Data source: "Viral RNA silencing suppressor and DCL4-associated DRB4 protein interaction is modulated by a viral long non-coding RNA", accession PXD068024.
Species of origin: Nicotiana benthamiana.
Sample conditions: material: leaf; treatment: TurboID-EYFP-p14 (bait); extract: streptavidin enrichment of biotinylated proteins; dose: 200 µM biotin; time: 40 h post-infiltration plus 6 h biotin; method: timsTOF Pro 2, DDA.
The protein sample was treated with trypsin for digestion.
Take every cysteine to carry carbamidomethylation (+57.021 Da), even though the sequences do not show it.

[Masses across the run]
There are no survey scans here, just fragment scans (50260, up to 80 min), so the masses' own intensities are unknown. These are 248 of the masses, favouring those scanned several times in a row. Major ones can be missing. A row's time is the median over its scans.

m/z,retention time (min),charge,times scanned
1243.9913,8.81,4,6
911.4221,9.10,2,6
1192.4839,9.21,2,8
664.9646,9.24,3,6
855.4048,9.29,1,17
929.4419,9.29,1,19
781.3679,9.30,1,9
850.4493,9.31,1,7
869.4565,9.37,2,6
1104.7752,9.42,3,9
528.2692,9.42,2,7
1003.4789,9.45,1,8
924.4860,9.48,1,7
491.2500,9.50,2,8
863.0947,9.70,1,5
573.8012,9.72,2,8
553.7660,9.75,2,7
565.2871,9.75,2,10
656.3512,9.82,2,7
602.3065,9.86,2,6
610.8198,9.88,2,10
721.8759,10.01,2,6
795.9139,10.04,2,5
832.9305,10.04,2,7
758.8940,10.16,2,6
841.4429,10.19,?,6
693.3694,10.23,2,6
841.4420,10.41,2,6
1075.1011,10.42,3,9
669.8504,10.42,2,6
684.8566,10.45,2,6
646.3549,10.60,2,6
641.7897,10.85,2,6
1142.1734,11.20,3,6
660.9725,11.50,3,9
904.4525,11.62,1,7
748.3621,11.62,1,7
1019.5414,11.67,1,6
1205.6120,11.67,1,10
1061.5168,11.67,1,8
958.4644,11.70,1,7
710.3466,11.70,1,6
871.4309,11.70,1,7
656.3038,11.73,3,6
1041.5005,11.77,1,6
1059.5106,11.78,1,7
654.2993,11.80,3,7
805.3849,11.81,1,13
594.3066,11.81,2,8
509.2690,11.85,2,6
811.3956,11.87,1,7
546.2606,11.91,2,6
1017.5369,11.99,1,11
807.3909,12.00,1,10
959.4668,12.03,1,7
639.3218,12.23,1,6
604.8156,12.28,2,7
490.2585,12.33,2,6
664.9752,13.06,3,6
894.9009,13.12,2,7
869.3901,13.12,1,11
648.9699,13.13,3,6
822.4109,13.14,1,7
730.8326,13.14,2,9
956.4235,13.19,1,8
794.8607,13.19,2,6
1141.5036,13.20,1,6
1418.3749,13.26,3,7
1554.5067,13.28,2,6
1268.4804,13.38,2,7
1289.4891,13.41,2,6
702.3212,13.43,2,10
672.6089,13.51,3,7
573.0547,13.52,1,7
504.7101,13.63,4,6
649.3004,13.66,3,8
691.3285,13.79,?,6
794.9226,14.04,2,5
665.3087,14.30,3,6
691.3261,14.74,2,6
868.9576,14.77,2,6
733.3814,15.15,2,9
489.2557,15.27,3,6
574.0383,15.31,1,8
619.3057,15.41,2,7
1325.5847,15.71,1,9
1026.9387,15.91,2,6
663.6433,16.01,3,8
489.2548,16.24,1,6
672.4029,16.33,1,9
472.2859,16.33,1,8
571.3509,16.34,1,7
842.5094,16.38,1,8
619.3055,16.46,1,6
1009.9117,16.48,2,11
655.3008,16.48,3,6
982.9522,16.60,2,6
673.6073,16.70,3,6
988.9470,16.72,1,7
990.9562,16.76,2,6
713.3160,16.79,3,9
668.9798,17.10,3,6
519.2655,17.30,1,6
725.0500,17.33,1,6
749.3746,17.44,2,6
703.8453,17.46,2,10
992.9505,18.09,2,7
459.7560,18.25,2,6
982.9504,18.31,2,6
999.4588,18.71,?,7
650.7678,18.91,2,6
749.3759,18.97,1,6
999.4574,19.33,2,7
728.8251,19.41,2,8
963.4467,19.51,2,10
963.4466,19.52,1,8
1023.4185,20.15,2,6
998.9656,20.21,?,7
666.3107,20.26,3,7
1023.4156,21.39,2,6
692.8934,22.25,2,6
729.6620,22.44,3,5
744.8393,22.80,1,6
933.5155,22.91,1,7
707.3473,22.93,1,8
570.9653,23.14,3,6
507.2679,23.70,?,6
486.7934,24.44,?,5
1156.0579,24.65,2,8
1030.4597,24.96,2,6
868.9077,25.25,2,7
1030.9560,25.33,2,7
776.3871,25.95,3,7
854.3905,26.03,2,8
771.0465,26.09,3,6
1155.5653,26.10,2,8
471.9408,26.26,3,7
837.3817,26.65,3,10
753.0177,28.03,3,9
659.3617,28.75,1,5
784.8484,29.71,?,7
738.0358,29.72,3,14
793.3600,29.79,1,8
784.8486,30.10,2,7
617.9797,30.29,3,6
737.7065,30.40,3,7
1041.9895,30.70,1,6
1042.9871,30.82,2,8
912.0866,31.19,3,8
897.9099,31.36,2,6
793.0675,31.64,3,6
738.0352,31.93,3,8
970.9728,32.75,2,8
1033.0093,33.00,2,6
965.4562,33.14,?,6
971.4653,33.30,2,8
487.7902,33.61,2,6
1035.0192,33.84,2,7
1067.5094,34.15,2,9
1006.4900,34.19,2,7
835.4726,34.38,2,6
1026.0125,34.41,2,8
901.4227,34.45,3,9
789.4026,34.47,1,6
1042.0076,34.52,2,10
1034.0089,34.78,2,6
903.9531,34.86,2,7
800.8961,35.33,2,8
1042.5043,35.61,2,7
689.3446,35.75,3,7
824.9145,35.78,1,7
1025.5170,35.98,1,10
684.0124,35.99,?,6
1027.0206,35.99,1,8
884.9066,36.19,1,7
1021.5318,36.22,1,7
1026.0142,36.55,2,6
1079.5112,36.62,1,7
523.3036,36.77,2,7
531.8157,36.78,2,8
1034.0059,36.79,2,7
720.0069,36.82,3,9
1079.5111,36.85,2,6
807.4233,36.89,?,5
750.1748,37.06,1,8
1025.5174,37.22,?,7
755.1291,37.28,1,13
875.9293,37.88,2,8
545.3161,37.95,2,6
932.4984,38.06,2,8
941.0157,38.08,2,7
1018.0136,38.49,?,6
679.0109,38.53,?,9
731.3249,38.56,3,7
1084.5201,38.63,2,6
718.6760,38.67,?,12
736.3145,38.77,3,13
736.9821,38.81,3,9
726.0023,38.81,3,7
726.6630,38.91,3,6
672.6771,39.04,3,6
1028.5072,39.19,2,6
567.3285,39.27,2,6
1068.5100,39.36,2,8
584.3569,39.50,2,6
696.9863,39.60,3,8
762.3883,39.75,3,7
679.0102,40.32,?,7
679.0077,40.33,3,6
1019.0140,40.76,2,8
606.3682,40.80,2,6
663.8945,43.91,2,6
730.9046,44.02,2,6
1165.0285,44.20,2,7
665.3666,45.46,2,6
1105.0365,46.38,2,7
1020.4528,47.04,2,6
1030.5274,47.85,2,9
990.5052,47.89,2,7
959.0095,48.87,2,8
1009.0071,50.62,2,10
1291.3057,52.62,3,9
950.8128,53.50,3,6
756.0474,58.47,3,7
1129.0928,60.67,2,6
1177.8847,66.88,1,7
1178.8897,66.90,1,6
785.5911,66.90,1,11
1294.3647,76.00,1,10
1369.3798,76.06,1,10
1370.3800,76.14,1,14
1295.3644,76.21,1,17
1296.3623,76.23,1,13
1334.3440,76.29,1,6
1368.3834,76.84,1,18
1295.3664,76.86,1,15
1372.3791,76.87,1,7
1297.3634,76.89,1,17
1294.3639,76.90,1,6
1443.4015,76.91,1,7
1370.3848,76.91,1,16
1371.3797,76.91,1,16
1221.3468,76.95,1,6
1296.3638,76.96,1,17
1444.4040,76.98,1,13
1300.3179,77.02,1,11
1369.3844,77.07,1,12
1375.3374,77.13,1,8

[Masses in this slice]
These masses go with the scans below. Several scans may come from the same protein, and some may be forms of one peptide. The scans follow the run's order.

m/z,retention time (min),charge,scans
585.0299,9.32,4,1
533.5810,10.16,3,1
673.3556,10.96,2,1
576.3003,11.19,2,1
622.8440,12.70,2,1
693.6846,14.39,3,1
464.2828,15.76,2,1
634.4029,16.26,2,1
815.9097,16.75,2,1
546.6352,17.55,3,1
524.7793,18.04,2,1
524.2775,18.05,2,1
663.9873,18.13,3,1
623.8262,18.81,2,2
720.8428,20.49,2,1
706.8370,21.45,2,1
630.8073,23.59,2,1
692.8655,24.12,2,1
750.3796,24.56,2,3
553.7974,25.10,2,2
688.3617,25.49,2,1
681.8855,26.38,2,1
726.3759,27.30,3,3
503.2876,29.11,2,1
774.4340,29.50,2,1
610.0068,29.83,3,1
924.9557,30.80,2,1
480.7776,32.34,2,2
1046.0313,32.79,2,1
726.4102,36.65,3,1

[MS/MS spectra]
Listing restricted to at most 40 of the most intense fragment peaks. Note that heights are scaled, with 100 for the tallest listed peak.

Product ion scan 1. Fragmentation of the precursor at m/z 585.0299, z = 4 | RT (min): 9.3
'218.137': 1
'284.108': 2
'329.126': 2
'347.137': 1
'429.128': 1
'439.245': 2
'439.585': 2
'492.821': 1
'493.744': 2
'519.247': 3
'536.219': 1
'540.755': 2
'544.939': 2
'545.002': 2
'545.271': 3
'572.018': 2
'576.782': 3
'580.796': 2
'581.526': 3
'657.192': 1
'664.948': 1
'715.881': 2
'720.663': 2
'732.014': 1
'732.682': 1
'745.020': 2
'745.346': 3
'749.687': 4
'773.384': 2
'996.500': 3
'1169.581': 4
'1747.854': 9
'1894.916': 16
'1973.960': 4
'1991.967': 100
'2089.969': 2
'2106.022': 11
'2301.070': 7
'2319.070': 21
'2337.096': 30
Peak assignments: 1991.967 y17; 2337.096 p; 1894.916 y16; 2106.022 y18; 1747.854 y15; 1973.960 y17-H2O; 545.271 y14+++ 13C; 996.500 y17++; 439.245 y11+++; 773.384 y13++; 715.881 y12++; 544.939 y14+++; 492.821 y8++
Proposed sequence: SGSNPFDSDDESDKKQTVKPR - very likely

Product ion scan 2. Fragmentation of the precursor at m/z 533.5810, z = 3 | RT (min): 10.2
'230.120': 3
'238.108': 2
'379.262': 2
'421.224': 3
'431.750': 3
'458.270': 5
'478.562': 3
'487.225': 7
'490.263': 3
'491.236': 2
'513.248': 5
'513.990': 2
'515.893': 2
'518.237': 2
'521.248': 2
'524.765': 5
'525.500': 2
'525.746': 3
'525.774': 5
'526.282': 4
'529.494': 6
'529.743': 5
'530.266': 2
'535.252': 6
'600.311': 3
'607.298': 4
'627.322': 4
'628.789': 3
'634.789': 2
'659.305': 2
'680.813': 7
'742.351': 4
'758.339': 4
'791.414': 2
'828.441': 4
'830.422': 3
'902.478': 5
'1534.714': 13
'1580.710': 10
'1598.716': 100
Peak assignments: 1598.716 p; 680.813 y12++; 607.298 y11++; 627.322 y5; 742.351 y6; 490.263 y4; 521.248 y9++
Proposed sequence: THM(ox)TAADIDHDLSR - very likely

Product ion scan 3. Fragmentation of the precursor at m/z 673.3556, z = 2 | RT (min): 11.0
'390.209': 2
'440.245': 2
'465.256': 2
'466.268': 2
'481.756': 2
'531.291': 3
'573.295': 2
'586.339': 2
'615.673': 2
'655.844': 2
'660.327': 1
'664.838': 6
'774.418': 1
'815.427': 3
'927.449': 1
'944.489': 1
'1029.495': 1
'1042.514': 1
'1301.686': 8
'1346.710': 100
Peak assignments: 664.838 p-NH3++; 531.291 y4; 815.427 b7; 465.256 y7++; 573.295 b5; 660.327 y5; 927.449 b8-NH3
Proposed sequence: TVSERLEEQVR - very likely

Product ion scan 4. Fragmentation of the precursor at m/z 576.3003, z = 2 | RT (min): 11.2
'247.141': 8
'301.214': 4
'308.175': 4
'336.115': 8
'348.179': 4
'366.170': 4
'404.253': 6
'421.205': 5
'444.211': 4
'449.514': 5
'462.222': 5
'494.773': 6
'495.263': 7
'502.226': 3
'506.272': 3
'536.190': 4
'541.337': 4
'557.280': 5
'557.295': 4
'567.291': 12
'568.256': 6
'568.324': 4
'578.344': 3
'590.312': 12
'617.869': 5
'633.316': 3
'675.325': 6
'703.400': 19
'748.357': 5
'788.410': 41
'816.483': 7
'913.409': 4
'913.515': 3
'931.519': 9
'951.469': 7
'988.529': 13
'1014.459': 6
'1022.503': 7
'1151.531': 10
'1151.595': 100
Peak assignments: 1151.595 p; 703.400 y6; 988.529 y9; 590.312 y5; 567.291 p-H2O++; 931.519 y8; 336.115 b3; 816.483 y7; 404.253 y3; 494.773 y9++; 748.357 b7; 444.211 internal-ADKE; 633.316 b6; 913.515 y8-H2O
Proposed sequence: YGDLIADKEK - near certain

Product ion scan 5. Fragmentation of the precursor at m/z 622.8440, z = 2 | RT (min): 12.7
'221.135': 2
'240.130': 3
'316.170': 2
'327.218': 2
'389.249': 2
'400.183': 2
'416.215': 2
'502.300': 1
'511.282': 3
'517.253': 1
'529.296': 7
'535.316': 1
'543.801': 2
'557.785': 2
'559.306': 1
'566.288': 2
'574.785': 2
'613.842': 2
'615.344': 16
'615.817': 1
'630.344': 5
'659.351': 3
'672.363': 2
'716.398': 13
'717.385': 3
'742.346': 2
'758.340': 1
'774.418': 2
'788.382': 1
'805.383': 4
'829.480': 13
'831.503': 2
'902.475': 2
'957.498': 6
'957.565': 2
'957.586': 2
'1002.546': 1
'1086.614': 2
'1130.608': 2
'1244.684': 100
Peak assignments: 1244.684 p; 615.344 y5; 716.398 y6; 829.480 y7; 529.296 b5; 630.344 b6; 511.282 b5-H2O; 416.215 b4; 1086.614 y9; 543.801 y9++; 613.842 p-H2O++; 389.249 y3; 957.565 y8
Proposed sequence: SAEKLTPELTR - near certain

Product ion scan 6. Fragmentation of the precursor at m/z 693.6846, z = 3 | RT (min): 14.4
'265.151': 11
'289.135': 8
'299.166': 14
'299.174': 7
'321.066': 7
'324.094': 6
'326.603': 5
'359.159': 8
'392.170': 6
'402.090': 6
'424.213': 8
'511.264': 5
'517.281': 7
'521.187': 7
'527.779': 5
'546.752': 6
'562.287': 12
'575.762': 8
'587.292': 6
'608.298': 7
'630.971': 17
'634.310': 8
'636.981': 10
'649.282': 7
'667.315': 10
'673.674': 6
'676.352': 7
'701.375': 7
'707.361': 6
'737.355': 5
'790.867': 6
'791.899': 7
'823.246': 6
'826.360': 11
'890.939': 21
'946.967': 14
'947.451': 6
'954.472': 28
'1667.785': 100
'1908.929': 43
Peak assignments: 1667.785 y15; 1908.929 y17; 890.939 y16++; 667.315 y5; 636.981 y17+++; 424.213 y3; 649.282 y5-H2O; 299.174 b3; 790.867 y14++
Proposed sequence: AVQLSGGSIEKENVQDNYK - very likely

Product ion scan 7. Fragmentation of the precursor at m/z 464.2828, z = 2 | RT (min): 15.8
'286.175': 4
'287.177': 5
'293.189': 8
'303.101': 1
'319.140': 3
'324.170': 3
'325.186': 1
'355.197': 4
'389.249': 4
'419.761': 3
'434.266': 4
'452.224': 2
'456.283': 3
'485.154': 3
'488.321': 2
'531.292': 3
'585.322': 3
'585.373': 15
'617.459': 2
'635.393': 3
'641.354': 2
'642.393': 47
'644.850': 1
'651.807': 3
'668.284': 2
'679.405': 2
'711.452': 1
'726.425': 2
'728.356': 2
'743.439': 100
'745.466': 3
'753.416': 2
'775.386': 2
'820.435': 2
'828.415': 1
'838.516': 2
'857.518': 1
Peak assignments: 743.439 y7; 642.393 y6; 585.373 y5; 293.189 y5++; 389.249 y3; 355.197 internal-TGPV; 286.175 b3; 419.761 y8-H2O++; 488.321 y4; 838.516 y8-H2O; 325.186 b4-H2O
Proposed sequence: AITGPVITR - near certain

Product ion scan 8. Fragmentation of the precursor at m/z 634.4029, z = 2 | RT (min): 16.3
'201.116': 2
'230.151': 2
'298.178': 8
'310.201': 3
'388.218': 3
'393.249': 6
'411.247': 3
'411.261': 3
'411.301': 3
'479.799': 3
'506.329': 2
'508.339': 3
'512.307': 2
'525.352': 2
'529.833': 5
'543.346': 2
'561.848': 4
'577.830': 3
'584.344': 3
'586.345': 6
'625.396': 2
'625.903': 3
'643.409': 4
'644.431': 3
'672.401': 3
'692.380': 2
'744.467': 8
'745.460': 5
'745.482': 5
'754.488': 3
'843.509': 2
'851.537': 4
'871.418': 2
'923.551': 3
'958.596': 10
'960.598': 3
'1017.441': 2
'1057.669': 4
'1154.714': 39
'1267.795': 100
Peak assignments: 1267.795 p; 1154.714 y11; 958.596 y9; 298.178 internal-PVT; 744.467 y7; 393.249 b4-H2O; 643.409 y6; 1057.669 y10; 411.261 b4; 479.799 y9++; 512.307 internal-PVTIT; 625.396 b6; 506.329 b5-H2O
Proposed sequence: IPVTITKPTAVK - near certain

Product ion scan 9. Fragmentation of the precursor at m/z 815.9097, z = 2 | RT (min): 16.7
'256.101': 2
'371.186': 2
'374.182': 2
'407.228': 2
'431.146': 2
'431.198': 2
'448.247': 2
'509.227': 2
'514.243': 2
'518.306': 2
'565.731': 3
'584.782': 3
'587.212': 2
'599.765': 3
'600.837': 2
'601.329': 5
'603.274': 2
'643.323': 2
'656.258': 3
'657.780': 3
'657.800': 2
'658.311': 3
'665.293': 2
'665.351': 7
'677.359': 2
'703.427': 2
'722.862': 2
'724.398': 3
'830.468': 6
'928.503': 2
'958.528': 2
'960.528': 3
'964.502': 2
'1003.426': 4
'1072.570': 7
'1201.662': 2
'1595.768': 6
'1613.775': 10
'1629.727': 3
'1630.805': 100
Peak assignments: 665.351 y12++; 1072.570 y10; 830.468 y8; 407.228 y8-NH3++; 600.837 y11++; 958.528 y9; 657.800 b11++
Proposed sequence: WDEKNQEAIAEAVK - near certain

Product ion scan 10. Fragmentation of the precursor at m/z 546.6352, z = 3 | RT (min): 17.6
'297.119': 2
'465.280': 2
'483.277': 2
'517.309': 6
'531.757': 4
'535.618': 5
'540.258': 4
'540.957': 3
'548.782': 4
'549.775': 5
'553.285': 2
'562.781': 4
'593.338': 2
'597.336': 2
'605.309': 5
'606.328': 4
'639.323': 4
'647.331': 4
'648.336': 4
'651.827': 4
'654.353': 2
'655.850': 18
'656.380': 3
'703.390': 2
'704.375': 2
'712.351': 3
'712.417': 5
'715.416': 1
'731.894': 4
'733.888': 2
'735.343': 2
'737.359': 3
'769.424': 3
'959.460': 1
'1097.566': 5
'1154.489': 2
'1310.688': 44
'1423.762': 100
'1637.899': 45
Peak assignments: 1423.762 y12; 1637.899 p; 1310.688 y11; 655.850 y11++; 517.309 y4; 605.309 y10++; 548.782 y9++; 647.331 y11-NH3++; 540.258 y9-NH3++; 540.957 p-NH3+++; 465.280 internal-ITLH; 703.390 y12-H2O++
Proposed sequence: TLITLHQQGEQITR - very likely

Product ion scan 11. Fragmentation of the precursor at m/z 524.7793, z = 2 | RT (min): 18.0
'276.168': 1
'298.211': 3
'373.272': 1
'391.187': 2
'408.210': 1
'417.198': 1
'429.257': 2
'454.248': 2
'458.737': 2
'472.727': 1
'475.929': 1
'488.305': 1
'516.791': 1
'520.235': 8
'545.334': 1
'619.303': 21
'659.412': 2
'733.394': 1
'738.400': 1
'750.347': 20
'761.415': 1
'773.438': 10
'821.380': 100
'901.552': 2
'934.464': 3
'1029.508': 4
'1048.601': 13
Peak assignments: 821.380 y7; 619.303 y5; 750.347 y6; 520.235 y4; 298.211 b3; 934.464 y8; 429.257 b4
Proposed sequence: LIAMVESER picked at isotope +1 - near certain

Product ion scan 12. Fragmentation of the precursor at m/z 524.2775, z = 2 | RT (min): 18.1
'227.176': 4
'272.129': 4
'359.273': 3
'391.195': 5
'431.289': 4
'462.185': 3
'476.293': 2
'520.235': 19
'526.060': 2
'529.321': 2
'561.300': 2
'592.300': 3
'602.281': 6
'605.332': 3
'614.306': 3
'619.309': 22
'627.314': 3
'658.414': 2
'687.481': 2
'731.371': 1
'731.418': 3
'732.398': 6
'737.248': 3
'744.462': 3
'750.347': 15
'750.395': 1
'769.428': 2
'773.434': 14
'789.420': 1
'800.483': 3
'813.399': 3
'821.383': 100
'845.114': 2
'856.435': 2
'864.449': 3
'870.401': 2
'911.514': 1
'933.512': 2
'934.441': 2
Peak assignments: 821.383 y7; 619.309 y5; 520.235 y4; 750.347 y6; 602.281 y5-NH3; 391.195 y3; 227.176 b2
Proposed sequence: LIAMVESER - near certain

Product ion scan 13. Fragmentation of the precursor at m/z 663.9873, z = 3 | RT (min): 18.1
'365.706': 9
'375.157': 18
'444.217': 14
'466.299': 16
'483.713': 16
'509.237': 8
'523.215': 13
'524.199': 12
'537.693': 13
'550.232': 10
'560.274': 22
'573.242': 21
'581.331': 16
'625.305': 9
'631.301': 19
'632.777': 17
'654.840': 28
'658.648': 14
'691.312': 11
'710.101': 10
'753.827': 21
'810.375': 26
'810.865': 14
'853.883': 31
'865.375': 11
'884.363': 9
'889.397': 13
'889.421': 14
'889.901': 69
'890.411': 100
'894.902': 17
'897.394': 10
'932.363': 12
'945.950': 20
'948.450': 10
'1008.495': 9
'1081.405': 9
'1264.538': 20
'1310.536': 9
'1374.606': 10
Peak assignments: 853.883 y14++; 810.375 y13++; 753.827 y12++; 1264.538 y10; 945.950 y16++; 632.777 y10++; 581.331 b6-NH3; 466.299 b5-H2O; 444.217 y3-H2O; 889.397 y15++; 1374.606 y11-H2O
Proposed sequence: VLASLNQDSDEERAEWK - very likely

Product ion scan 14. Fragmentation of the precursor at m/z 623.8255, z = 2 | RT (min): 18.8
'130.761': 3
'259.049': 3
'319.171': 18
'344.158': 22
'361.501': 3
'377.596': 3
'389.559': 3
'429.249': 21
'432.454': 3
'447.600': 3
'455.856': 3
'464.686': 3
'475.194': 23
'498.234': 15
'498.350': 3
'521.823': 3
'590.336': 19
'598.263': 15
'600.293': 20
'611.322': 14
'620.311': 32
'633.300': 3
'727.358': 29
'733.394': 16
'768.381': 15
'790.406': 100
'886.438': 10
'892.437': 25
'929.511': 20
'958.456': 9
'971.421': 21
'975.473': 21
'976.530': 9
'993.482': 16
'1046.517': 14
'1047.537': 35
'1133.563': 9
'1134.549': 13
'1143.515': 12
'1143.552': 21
Peak assignments: 790.406 y7; 620.311 y5; 344.158 internal-SAGQ; 733.394 y6; 1046.517 y10; 886.438 b9; 1133.563 y11; 958.456 y9-NH3
Proposed sequence: LSAGQGLMQVDK - near certain

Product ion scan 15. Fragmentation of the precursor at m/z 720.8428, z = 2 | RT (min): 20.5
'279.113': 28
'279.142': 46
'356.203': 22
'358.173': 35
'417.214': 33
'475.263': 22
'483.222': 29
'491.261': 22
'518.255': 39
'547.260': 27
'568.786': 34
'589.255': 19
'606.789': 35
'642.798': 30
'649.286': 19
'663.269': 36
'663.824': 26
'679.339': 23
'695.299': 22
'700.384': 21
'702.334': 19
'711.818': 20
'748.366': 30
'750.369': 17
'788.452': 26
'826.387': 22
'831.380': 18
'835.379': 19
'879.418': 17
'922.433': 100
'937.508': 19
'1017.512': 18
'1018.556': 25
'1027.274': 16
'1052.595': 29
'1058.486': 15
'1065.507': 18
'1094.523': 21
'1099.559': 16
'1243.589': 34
Peak assignments: 922.433 y9; 518.255 y10++; 748.366 y7; 663.824 y13++; 589.255 b6-NH3; 649.286 y6; 1017.512 y10-H2O
Proposed sequence: NAYGLSSVAGNMEK - very likely

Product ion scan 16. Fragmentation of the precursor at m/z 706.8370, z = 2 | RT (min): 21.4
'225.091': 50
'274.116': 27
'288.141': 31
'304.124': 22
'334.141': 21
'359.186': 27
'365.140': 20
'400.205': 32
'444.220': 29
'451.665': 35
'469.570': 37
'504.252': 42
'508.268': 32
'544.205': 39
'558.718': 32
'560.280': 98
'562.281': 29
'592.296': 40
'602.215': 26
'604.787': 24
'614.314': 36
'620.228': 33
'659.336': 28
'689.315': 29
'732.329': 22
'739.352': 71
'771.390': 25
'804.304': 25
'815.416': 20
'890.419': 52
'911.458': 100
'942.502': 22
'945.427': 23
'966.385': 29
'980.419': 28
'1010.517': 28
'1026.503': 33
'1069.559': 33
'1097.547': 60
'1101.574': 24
Peak assignments: 911.458 y9; 739.352 y7; 1097.547 y11; 890.419 b8-H2O; 592.296 y6; 288.141 y6-NH3++; 1010.517 y10; 604.787 y12-H2O++
Proposed sequence: WESVATFSSPSSK - very likely

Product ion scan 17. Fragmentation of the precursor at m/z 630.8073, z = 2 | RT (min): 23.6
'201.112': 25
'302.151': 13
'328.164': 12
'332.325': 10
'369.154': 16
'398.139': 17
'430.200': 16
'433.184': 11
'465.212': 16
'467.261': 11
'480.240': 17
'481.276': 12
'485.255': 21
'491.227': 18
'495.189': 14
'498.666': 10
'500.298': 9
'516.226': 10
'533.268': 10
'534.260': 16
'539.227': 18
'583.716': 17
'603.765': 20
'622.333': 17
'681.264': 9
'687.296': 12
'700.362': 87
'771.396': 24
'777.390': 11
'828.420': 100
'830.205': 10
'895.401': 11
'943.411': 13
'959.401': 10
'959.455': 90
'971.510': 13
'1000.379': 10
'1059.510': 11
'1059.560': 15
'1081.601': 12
Peak assignments: 828.420 y8; 959.455 y9; 700.362 y6; 771.396 b8; 480.240 y9++; 302.151 b3
Proposed sequence: AMVMGAPLEDAR - very likely

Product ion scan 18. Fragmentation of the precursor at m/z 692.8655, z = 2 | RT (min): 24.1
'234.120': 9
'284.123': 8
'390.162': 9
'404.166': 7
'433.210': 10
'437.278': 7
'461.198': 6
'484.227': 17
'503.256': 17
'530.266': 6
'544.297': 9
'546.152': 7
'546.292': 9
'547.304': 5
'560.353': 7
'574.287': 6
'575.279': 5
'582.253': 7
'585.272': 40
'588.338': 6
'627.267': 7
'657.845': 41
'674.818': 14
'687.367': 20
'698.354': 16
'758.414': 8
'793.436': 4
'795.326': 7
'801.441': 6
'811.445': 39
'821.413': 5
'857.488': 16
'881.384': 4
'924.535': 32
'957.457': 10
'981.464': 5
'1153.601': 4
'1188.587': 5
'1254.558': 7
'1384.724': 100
Peak assignments: 1384.724 p; 585.272 y5; 811.445 y7; 924.535 y8; 687.367 b6; 484.227 y4; 698.354 y6; 433.210 a4; 544.297 y9++; 546.292 a5; 574.287 b5; 461.198 b4; 793.436 y7-H2O; 1153.601 b10
Proposed sequence: APEYLLLTHN(deam)GR - very likely

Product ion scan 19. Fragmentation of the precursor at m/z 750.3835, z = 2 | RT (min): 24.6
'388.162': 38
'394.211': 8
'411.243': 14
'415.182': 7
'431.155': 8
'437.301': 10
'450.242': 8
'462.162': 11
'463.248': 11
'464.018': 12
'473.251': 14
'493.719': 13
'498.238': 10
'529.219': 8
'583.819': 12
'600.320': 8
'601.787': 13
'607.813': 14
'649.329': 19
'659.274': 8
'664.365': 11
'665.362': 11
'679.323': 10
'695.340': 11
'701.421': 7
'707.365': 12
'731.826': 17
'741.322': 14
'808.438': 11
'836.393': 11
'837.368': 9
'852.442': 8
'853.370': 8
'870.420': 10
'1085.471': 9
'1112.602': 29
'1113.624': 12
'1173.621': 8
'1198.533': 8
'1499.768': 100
Peak assignments: 1499.768 p; 388.162 b3; 1112.602 y11; 649.329 y6; 463.248 y5
Proposed sequence: SHYPLGPVWSATGK - toss-up

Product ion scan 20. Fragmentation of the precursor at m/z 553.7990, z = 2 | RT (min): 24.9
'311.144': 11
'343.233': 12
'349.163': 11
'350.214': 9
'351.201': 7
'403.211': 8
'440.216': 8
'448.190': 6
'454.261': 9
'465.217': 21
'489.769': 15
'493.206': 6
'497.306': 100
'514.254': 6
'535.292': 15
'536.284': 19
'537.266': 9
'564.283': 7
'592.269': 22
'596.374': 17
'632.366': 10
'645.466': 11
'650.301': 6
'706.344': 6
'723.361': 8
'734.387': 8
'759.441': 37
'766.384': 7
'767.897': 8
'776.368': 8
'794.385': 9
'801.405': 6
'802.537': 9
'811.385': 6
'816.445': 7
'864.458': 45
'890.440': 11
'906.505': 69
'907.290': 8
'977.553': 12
Peak assignments: 497.306 y5; 906.505 y8; 759.441 y7; 592.269 b5-H2O; 596.374 y6; 343.233 y3; 351.201 internal-VGPP; 493.206 b4-H2O
Proposed sequence: EAFYVGPPVK - near certain

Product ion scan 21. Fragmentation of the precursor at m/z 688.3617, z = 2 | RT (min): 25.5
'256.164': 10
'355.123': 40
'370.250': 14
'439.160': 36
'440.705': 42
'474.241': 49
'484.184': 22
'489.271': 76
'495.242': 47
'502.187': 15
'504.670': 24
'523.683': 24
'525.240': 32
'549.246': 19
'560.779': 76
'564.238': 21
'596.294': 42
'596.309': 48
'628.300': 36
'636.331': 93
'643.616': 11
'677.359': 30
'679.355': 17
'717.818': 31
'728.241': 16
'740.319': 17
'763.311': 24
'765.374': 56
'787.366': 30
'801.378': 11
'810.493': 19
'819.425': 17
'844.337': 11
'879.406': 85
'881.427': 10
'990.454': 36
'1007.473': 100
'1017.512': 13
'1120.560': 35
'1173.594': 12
Peak assignments: 1007.473 y8; 636.331 y5; 879.406 y7; 489.271 y4; 560.779 y9++; 765.374 y6; 596.309 y10++; 495.242 y8-H2O++; 990.454 y8-NH3; 1120.560 y9; 679.355 p-H2O++; 1173.594 y10-H2O; 256.164 b3
Proposed sequence: LAALQNEFENVK - near certain

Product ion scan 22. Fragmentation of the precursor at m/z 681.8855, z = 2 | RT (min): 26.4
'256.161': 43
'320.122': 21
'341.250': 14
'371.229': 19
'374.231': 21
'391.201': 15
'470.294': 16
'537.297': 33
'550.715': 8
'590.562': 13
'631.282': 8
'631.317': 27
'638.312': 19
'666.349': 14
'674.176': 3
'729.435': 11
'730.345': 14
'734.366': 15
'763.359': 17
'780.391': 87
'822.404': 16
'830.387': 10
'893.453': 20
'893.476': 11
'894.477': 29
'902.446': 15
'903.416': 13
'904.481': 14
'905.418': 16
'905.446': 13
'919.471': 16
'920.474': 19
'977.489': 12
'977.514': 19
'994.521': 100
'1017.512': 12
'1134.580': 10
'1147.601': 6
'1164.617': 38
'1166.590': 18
Peak assignments: 994.521 y8; 780.391 y6; 256.161 b3; 1164.617 y10; 537.297 y4; 371.229 internal-VGIT; 763.359 y6-NH3; 470.294 b5; 666.349 y5; 977.489 y8-NH3; 893.476 y7; 1147.601 y10-NH3
Proposed sequence: VVGITINEYQVK - near certain

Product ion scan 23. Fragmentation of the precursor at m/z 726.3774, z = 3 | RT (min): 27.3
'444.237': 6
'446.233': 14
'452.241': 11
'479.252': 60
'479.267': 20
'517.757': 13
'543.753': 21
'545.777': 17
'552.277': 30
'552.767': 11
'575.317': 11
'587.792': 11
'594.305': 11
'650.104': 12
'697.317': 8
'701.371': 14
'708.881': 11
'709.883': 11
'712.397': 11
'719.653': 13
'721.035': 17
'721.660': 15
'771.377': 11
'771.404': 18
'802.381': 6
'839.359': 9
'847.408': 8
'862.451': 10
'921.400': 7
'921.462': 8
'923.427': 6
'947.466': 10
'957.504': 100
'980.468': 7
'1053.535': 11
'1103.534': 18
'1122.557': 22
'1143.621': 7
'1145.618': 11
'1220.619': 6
Peak assignments: 957.504 y9; 479.252 y9++; 552.277 b10-H2O++; 1103.534 b10-H2O; 701.371 y13-H2O++; 517.757 b9++; 552.767 b10-NH3++; 575.317 y5; 708.881 b13++; 1143.621 y11; 444.237 b4; 1220.619 b11
Proposed sequence: LSKDQADYISVPVEGPYKPA - likely

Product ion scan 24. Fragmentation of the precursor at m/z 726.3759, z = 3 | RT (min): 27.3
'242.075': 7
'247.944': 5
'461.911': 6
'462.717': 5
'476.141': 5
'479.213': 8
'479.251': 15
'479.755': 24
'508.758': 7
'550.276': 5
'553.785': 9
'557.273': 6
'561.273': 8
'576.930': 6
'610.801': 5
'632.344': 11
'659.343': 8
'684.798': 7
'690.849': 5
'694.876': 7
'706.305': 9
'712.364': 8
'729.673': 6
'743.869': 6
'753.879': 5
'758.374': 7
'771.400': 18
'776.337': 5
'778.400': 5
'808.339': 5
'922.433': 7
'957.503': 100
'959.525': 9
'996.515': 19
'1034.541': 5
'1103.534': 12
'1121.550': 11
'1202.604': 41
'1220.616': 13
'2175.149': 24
Peak assignments: 957.503 y9; 1202.604 b11-H2O; 479.251 y9++; 1220.616 b11; 1103.534 b10-H2O; 632.344 y6; 1121.550 b10; 561.273 b10++; 479.213 internal-DYIS; 659.343 b12++; 508.758 b9-H2O++; 758.374 b7; 610.801 b11++
Proposed sequence: LSKDQADYISVPVEGPYKPA - very likely

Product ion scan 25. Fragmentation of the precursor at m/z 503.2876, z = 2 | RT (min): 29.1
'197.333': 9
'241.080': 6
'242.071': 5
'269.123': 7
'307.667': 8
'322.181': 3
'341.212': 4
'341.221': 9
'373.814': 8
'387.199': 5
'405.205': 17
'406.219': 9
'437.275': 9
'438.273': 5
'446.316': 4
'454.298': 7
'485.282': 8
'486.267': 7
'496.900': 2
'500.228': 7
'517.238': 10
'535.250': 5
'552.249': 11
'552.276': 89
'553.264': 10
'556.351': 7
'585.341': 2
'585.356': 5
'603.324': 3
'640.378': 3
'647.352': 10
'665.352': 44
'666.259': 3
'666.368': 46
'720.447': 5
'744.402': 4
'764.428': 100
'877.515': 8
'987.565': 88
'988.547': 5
Peak assignments: 764.428 y6; 552.276 y4; 665.352 y5; 405.205 y3; 647.352 y5-H2O; 437.275 b4-NH3; 341.221 b3; 877.515 y7; 454.298 b4; 535.250 y4-NH3; 387.199 y3-H2O
Proposed sequence: QLVLFTER - near certain

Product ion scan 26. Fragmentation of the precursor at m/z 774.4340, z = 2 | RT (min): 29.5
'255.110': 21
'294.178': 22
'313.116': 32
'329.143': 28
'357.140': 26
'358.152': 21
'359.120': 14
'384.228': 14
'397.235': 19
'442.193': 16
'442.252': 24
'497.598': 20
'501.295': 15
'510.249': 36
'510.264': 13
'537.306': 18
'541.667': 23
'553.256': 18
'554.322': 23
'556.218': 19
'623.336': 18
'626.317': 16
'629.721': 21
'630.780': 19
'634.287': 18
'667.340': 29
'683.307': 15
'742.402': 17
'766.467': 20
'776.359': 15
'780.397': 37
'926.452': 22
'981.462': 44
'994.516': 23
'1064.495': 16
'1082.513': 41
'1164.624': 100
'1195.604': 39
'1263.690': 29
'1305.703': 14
Relative to scan 22, the neutral mass is about 185.10 Da heavier. The peaks in common include scan 22's y4, y6, y8 and y10.
Peak assignments: 1164.624 y10; 780.397 y6; 1263.690 y11; 554.322 b6; 994.516 y8; 537.306 y4; 623.336 y11-H2O++; 384.228 b4
Proposed sequence: ANVVGITINEYQVK - very likely

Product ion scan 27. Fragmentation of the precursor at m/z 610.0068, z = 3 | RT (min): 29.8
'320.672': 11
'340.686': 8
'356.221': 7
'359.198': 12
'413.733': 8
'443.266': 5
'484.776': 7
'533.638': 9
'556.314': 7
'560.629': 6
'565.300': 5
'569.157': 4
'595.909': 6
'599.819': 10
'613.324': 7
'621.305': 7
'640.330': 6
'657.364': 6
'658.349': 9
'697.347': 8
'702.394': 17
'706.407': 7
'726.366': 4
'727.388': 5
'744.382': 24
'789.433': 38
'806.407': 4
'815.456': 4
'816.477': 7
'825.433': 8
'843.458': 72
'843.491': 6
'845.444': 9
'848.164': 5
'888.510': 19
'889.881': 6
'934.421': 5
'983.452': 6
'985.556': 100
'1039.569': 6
Peak assignments: 985.556 y9; 843.458 b8; 789.433 y7; 744.382 b7; 888.510 y8; 702.394 y6; 320.672 b6-NH3++; 825.433 b8-H2O; 484.776 y9-NH3++; 556.314 b5; 1039.569 b10; 640.330 b6-NH3; 657.364 b6; 815.456 a8; 726.366 b7-H2O
Proposed sequence: KALENTSVPVSALLEEK - very likely

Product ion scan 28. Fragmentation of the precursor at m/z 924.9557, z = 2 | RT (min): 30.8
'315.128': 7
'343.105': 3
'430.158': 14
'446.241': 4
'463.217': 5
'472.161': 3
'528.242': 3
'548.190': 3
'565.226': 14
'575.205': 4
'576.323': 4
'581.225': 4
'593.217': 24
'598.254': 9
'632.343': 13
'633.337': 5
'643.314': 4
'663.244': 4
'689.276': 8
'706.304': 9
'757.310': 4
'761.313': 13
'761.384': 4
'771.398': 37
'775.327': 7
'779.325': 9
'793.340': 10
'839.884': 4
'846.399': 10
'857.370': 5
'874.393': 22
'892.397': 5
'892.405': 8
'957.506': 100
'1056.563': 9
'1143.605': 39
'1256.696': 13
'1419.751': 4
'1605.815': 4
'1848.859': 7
Compared with scan 24, the neutral mass is about 328.21 Da lighter. Shared peaks include scan 24's y6 and y9. Shifted by that mass: scan 24's b7 to 430.158 (b4 here), b10 to 793.340 (b7 here), b11 to 892.405 (b8 here).
Peak assignments: 957.506 y9; 1143.605 y11; 593.217 b5; 874.393 b8-H2O; 430.158 b4; 565.226 a5; 1256.696 y12; 632.343 y6; 793.340 b7; 1056.563 y10; 706.304 b6; 892.405 b8; 689.276 b6-NH3; 315.128 b3; 775.327 b7-H2O; 463.217 internal-ADYI; 1419.751 y13; 761.384 y7; 1605.815 y15; 446.241 internal-GPYK; 575.205 b5-H2O
Proposed sequence: DQADYISVPVEGPYKPA - near certain

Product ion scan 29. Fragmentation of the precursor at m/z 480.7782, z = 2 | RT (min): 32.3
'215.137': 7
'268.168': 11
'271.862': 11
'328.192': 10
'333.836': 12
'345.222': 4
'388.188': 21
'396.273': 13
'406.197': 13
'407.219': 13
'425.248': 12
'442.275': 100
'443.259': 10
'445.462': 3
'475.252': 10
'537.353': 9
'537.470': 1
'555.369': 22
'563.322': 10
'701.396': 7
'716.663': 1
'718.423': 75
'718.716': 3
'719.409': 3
Peak assignments: 442.275 y4; 718.423 y6; 555.369 y5; 388.188 b3-H2O; 406.197 b3; 425.248 y4-NH3; 328.192 y3-NH3; 215.137 a2; 701.396 y6-NH3; 345.222 y3
Proposed sequence: ELYLPGLR - near certain

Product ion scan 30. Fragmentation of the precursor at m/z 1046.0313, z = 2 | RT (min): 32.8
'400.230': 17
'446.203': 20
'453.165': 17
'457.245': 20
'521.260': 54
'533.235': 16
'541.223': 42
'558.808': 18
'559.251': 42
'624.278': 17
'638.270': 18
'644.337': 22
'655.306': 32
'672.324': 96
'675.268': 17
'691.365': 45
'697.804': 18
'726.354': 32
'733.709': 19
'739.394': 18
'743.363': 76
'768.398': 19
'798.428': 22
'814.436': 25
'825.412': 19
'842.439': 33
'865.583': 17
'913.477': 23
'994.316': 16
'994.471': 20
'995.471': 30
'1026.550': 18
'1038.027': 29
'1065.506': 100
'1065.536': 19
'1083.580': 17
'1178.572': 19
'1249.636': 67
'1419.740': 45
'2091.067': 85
Peak assignments: 1065.506 y11; 672.324 b7; 2091.067 p; 743.363 b8; 1249.636 y13; 521.260 y5; 1419.740 y15; 691.365 y7; 559.251 b6; 842.439 b9; 726.354 b8-NH3; 655.306 b7-NH3; 913.477 b10; 644.337 a7; 994.471 y10; 825.412 b9-NH3; 1178.572 y12; 1026.550 b11
Proposed sequence: SAQASNIAVALASTDGLSAESK - very likely

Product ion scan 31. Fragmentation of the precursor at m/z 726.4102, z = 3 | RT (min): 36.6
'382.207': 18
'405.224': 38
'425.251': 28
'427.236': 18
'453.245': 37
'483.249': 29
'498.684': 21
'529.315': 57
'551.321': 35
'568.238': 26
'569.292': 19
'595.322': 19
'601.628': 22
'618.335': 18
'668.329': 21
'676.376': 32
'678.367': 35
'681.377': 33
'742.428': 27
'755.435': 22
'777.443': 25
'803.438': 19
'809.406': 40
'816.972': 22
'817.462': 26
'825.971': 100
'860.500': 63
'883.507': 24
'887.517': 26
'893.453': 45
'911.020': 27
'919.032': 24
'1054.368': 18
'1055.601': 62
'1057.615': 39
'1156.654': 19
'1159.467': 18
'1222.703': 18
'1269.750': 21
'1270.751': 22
Peak assignments: 825.971 y16++; 1055.601 y10; 809.406 b8; 887.517 y8; 817.462 y16-NH3++; 777.443 y15++; 816.972 y16-H2O++; 1270.751 y12 13C; 1269.750 y12; 1156.654 y11; 382.207 internal-VNAP
Proposed sequence: ELVNAPANVLTPAVLAEEAKK - very likely

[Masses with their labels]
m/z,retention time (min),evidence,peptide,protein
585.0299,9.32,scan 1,SGSNPFDSDDESDKKQTVKPR,SNAP25 homologous protein SNAP33 (A0A1U7YRJ0)
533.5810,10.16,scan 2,THM(ox)TAADIDHDLSR,SNAP25 homologous protein SNAP33 (A0A1U7YRJ0)
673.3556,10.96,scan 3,TVSERLEEQVR,Tripeptidyl-peptidase 2 (A0A1U7Y430)
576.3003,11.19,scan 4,YGDLIADKEK,Cell division cycle 5-like protein (A0A1U7YGI3)
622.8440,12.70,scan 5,SAEKLTPELTR,Pollen-specific protein SF3-like (A0A1U7XIS4)
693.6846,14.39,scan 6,AVQLSGGSIEKENVQDNYK,Methyltransferase (A0A1U7YSK0)
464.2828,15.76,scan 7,AITGPVITR,SNAP25 homologous protein SNAP33 (A0A1U7YRJ0)
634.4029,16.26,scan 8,IPVTITKPTAVK,Tripeptidyl-peptidase 2 (A0A1U7Y430)
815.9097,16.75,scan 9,WDEKNQEAIAEAVK,Tripeptidyl-peptidase 2 (A0A1U7Y430)
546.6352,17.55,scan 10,TLITLHQQGEQITR,SNAP25 homologous protein SNAP33 (A0A1U7YRJ0)
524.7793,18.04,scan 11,LIAMVESER picked at isotope +1,Hematopoietic lineage cell-specific protein (A0A1U7YTN2)
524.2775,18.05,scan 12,LIAMVESER,Hematopoietic lineage cell-specific protein (A0A1U7YTN2)
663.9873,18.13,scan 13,VLASLNQDSDEERAEWK,Tripeptidyl-peptidase 2 (A0A1U7Y430)
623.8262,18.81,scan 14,LSAGQGLMQVDK,Tripeptidyl-peptidase 2 (A0A1U7Y430)
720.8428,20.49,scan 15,NAYGLSSVAGNMEK,Cell division cycle 5-like protein (A0A1U7YGI3)
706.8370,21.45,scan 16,WESVATFSSPSSK,Tripeptidyl-peptidase 2 (A0A1U7Y430)
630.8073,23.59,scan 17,AMVMGAPLEDAR,Hematopoietic lineage cell-specific protein (A0A1U7YTN2)
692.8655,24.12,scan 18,APEYLLLTHN(deam)GR,Tripeptidyl-peptidase 2 (A0A1U7Y430)
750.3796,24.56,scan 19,SHYPLGPVWSATGK (uncertain),"Adenylyl cyclase-associated protein (A0A1U7Z1Z6), if the peptide is right"
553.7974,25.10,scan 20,EAFYVGPPVK,Tripeptidyl-peptidase 2 (A0A1U7Y430)
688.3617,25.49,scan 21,LAALQNEFENVK,Cell division cycle 5-like protein (A0A1U7YGI3)
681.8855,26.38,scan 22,VVGITINEYQVK,Methyltransferase (A0A1U7YSK0)
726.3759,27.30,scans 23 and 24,LSKDQADYISVPVEGPYKPA,SAHH
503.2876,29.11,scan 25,QLVLFTER,Tripeptidyl-peptidase 2 (A0A1U7Y430)
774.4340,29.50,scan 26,ANVVGITINEYQVK,Methyltransferase (A0A1U7YSK0)
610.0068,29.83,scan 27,KALENTSVPVSALLEEK,Tripeptidyl-peptidase 2 (A0A1U7Y430)
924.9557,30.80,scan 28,DQADYISVPVEGPYKPA,SAHH
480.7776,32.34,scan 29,ELYLPGLR,Adenylyl cyclase-associated protein (A0A1U7Z1Z6)
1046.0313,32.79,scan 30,SAQASNIAVALASTDGLSAESK,"Leucine aminopeptidase 2, chloroplastic (A0A1U7Y8G1)"
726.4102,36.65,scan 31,ELVNAPANVLTPAVLAEEAKK,"Leucine aminopeptidase 2, chloroplastic (A0A1U7Y8G1)"

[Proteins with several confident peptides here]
- Scans 1, 2, 7 and 10: 4 peptides of SNAP25 homologous protein SNAP33 (LOC104247503, A0A1U7YRJ0, Nicotiana sylvestris). These scans cover residues 26-46, 136-163 and 186-194 of its 303 residues.
- Scans 3, 8, 9, 13, 14, 16, 18, 20, 25 and 27: 10 peptides of Tripeptidyl-peptidase 2 (LOC104243251, A0A1U7Y430, Nicotiana sylvestris). These scans cover residues 204-217, 554-582, 671-682, 718-729, 792-804, 994-1001, 1038-1047, 1107-1117 and 1123-1139 of its 1354 residues.
- Scans 4, 15 and 21: 3 peptides of Cell division cycle 5-like protein (LOC104244587, A0A1U7YGI3, Nicotiana sylvestris). These scans cover residues 669-694 and 782-791 of its 1028 residues.
- Scans 6, 22 and 26: 3 peptides of Methyltransferase (LOC104247475, A0A1U7YSK0, Nicotiana sylvestris). These scans cover residues 35-53 and 148-161 of its 357 residues.
- Scans 11, 12 and 17: 2 peptides of Hematopoietic lineage cell-specific protein (LOC104248077, A0A1U7YTN2, Nicotiana sylvestris). These scans cover residues 140-151 and 231-239 of its 370 residues.
- Scans 24 and 28: 2 peptides of Adenosylhomocysteinase (SAHH, P68172, Nicotiana sylvestris). These scans cover residues 462-481 of its 485 residues. Scan 23 may belong here too.
- Scans 30 and 31: 2 peptides of Leucine aminopeptidase 2, chloroplastic (LOC104241851, A0A1U7Y8G1, Nicotiana sylvestris). These scans cover residues 179-200 and 263-283 of its 576 residues.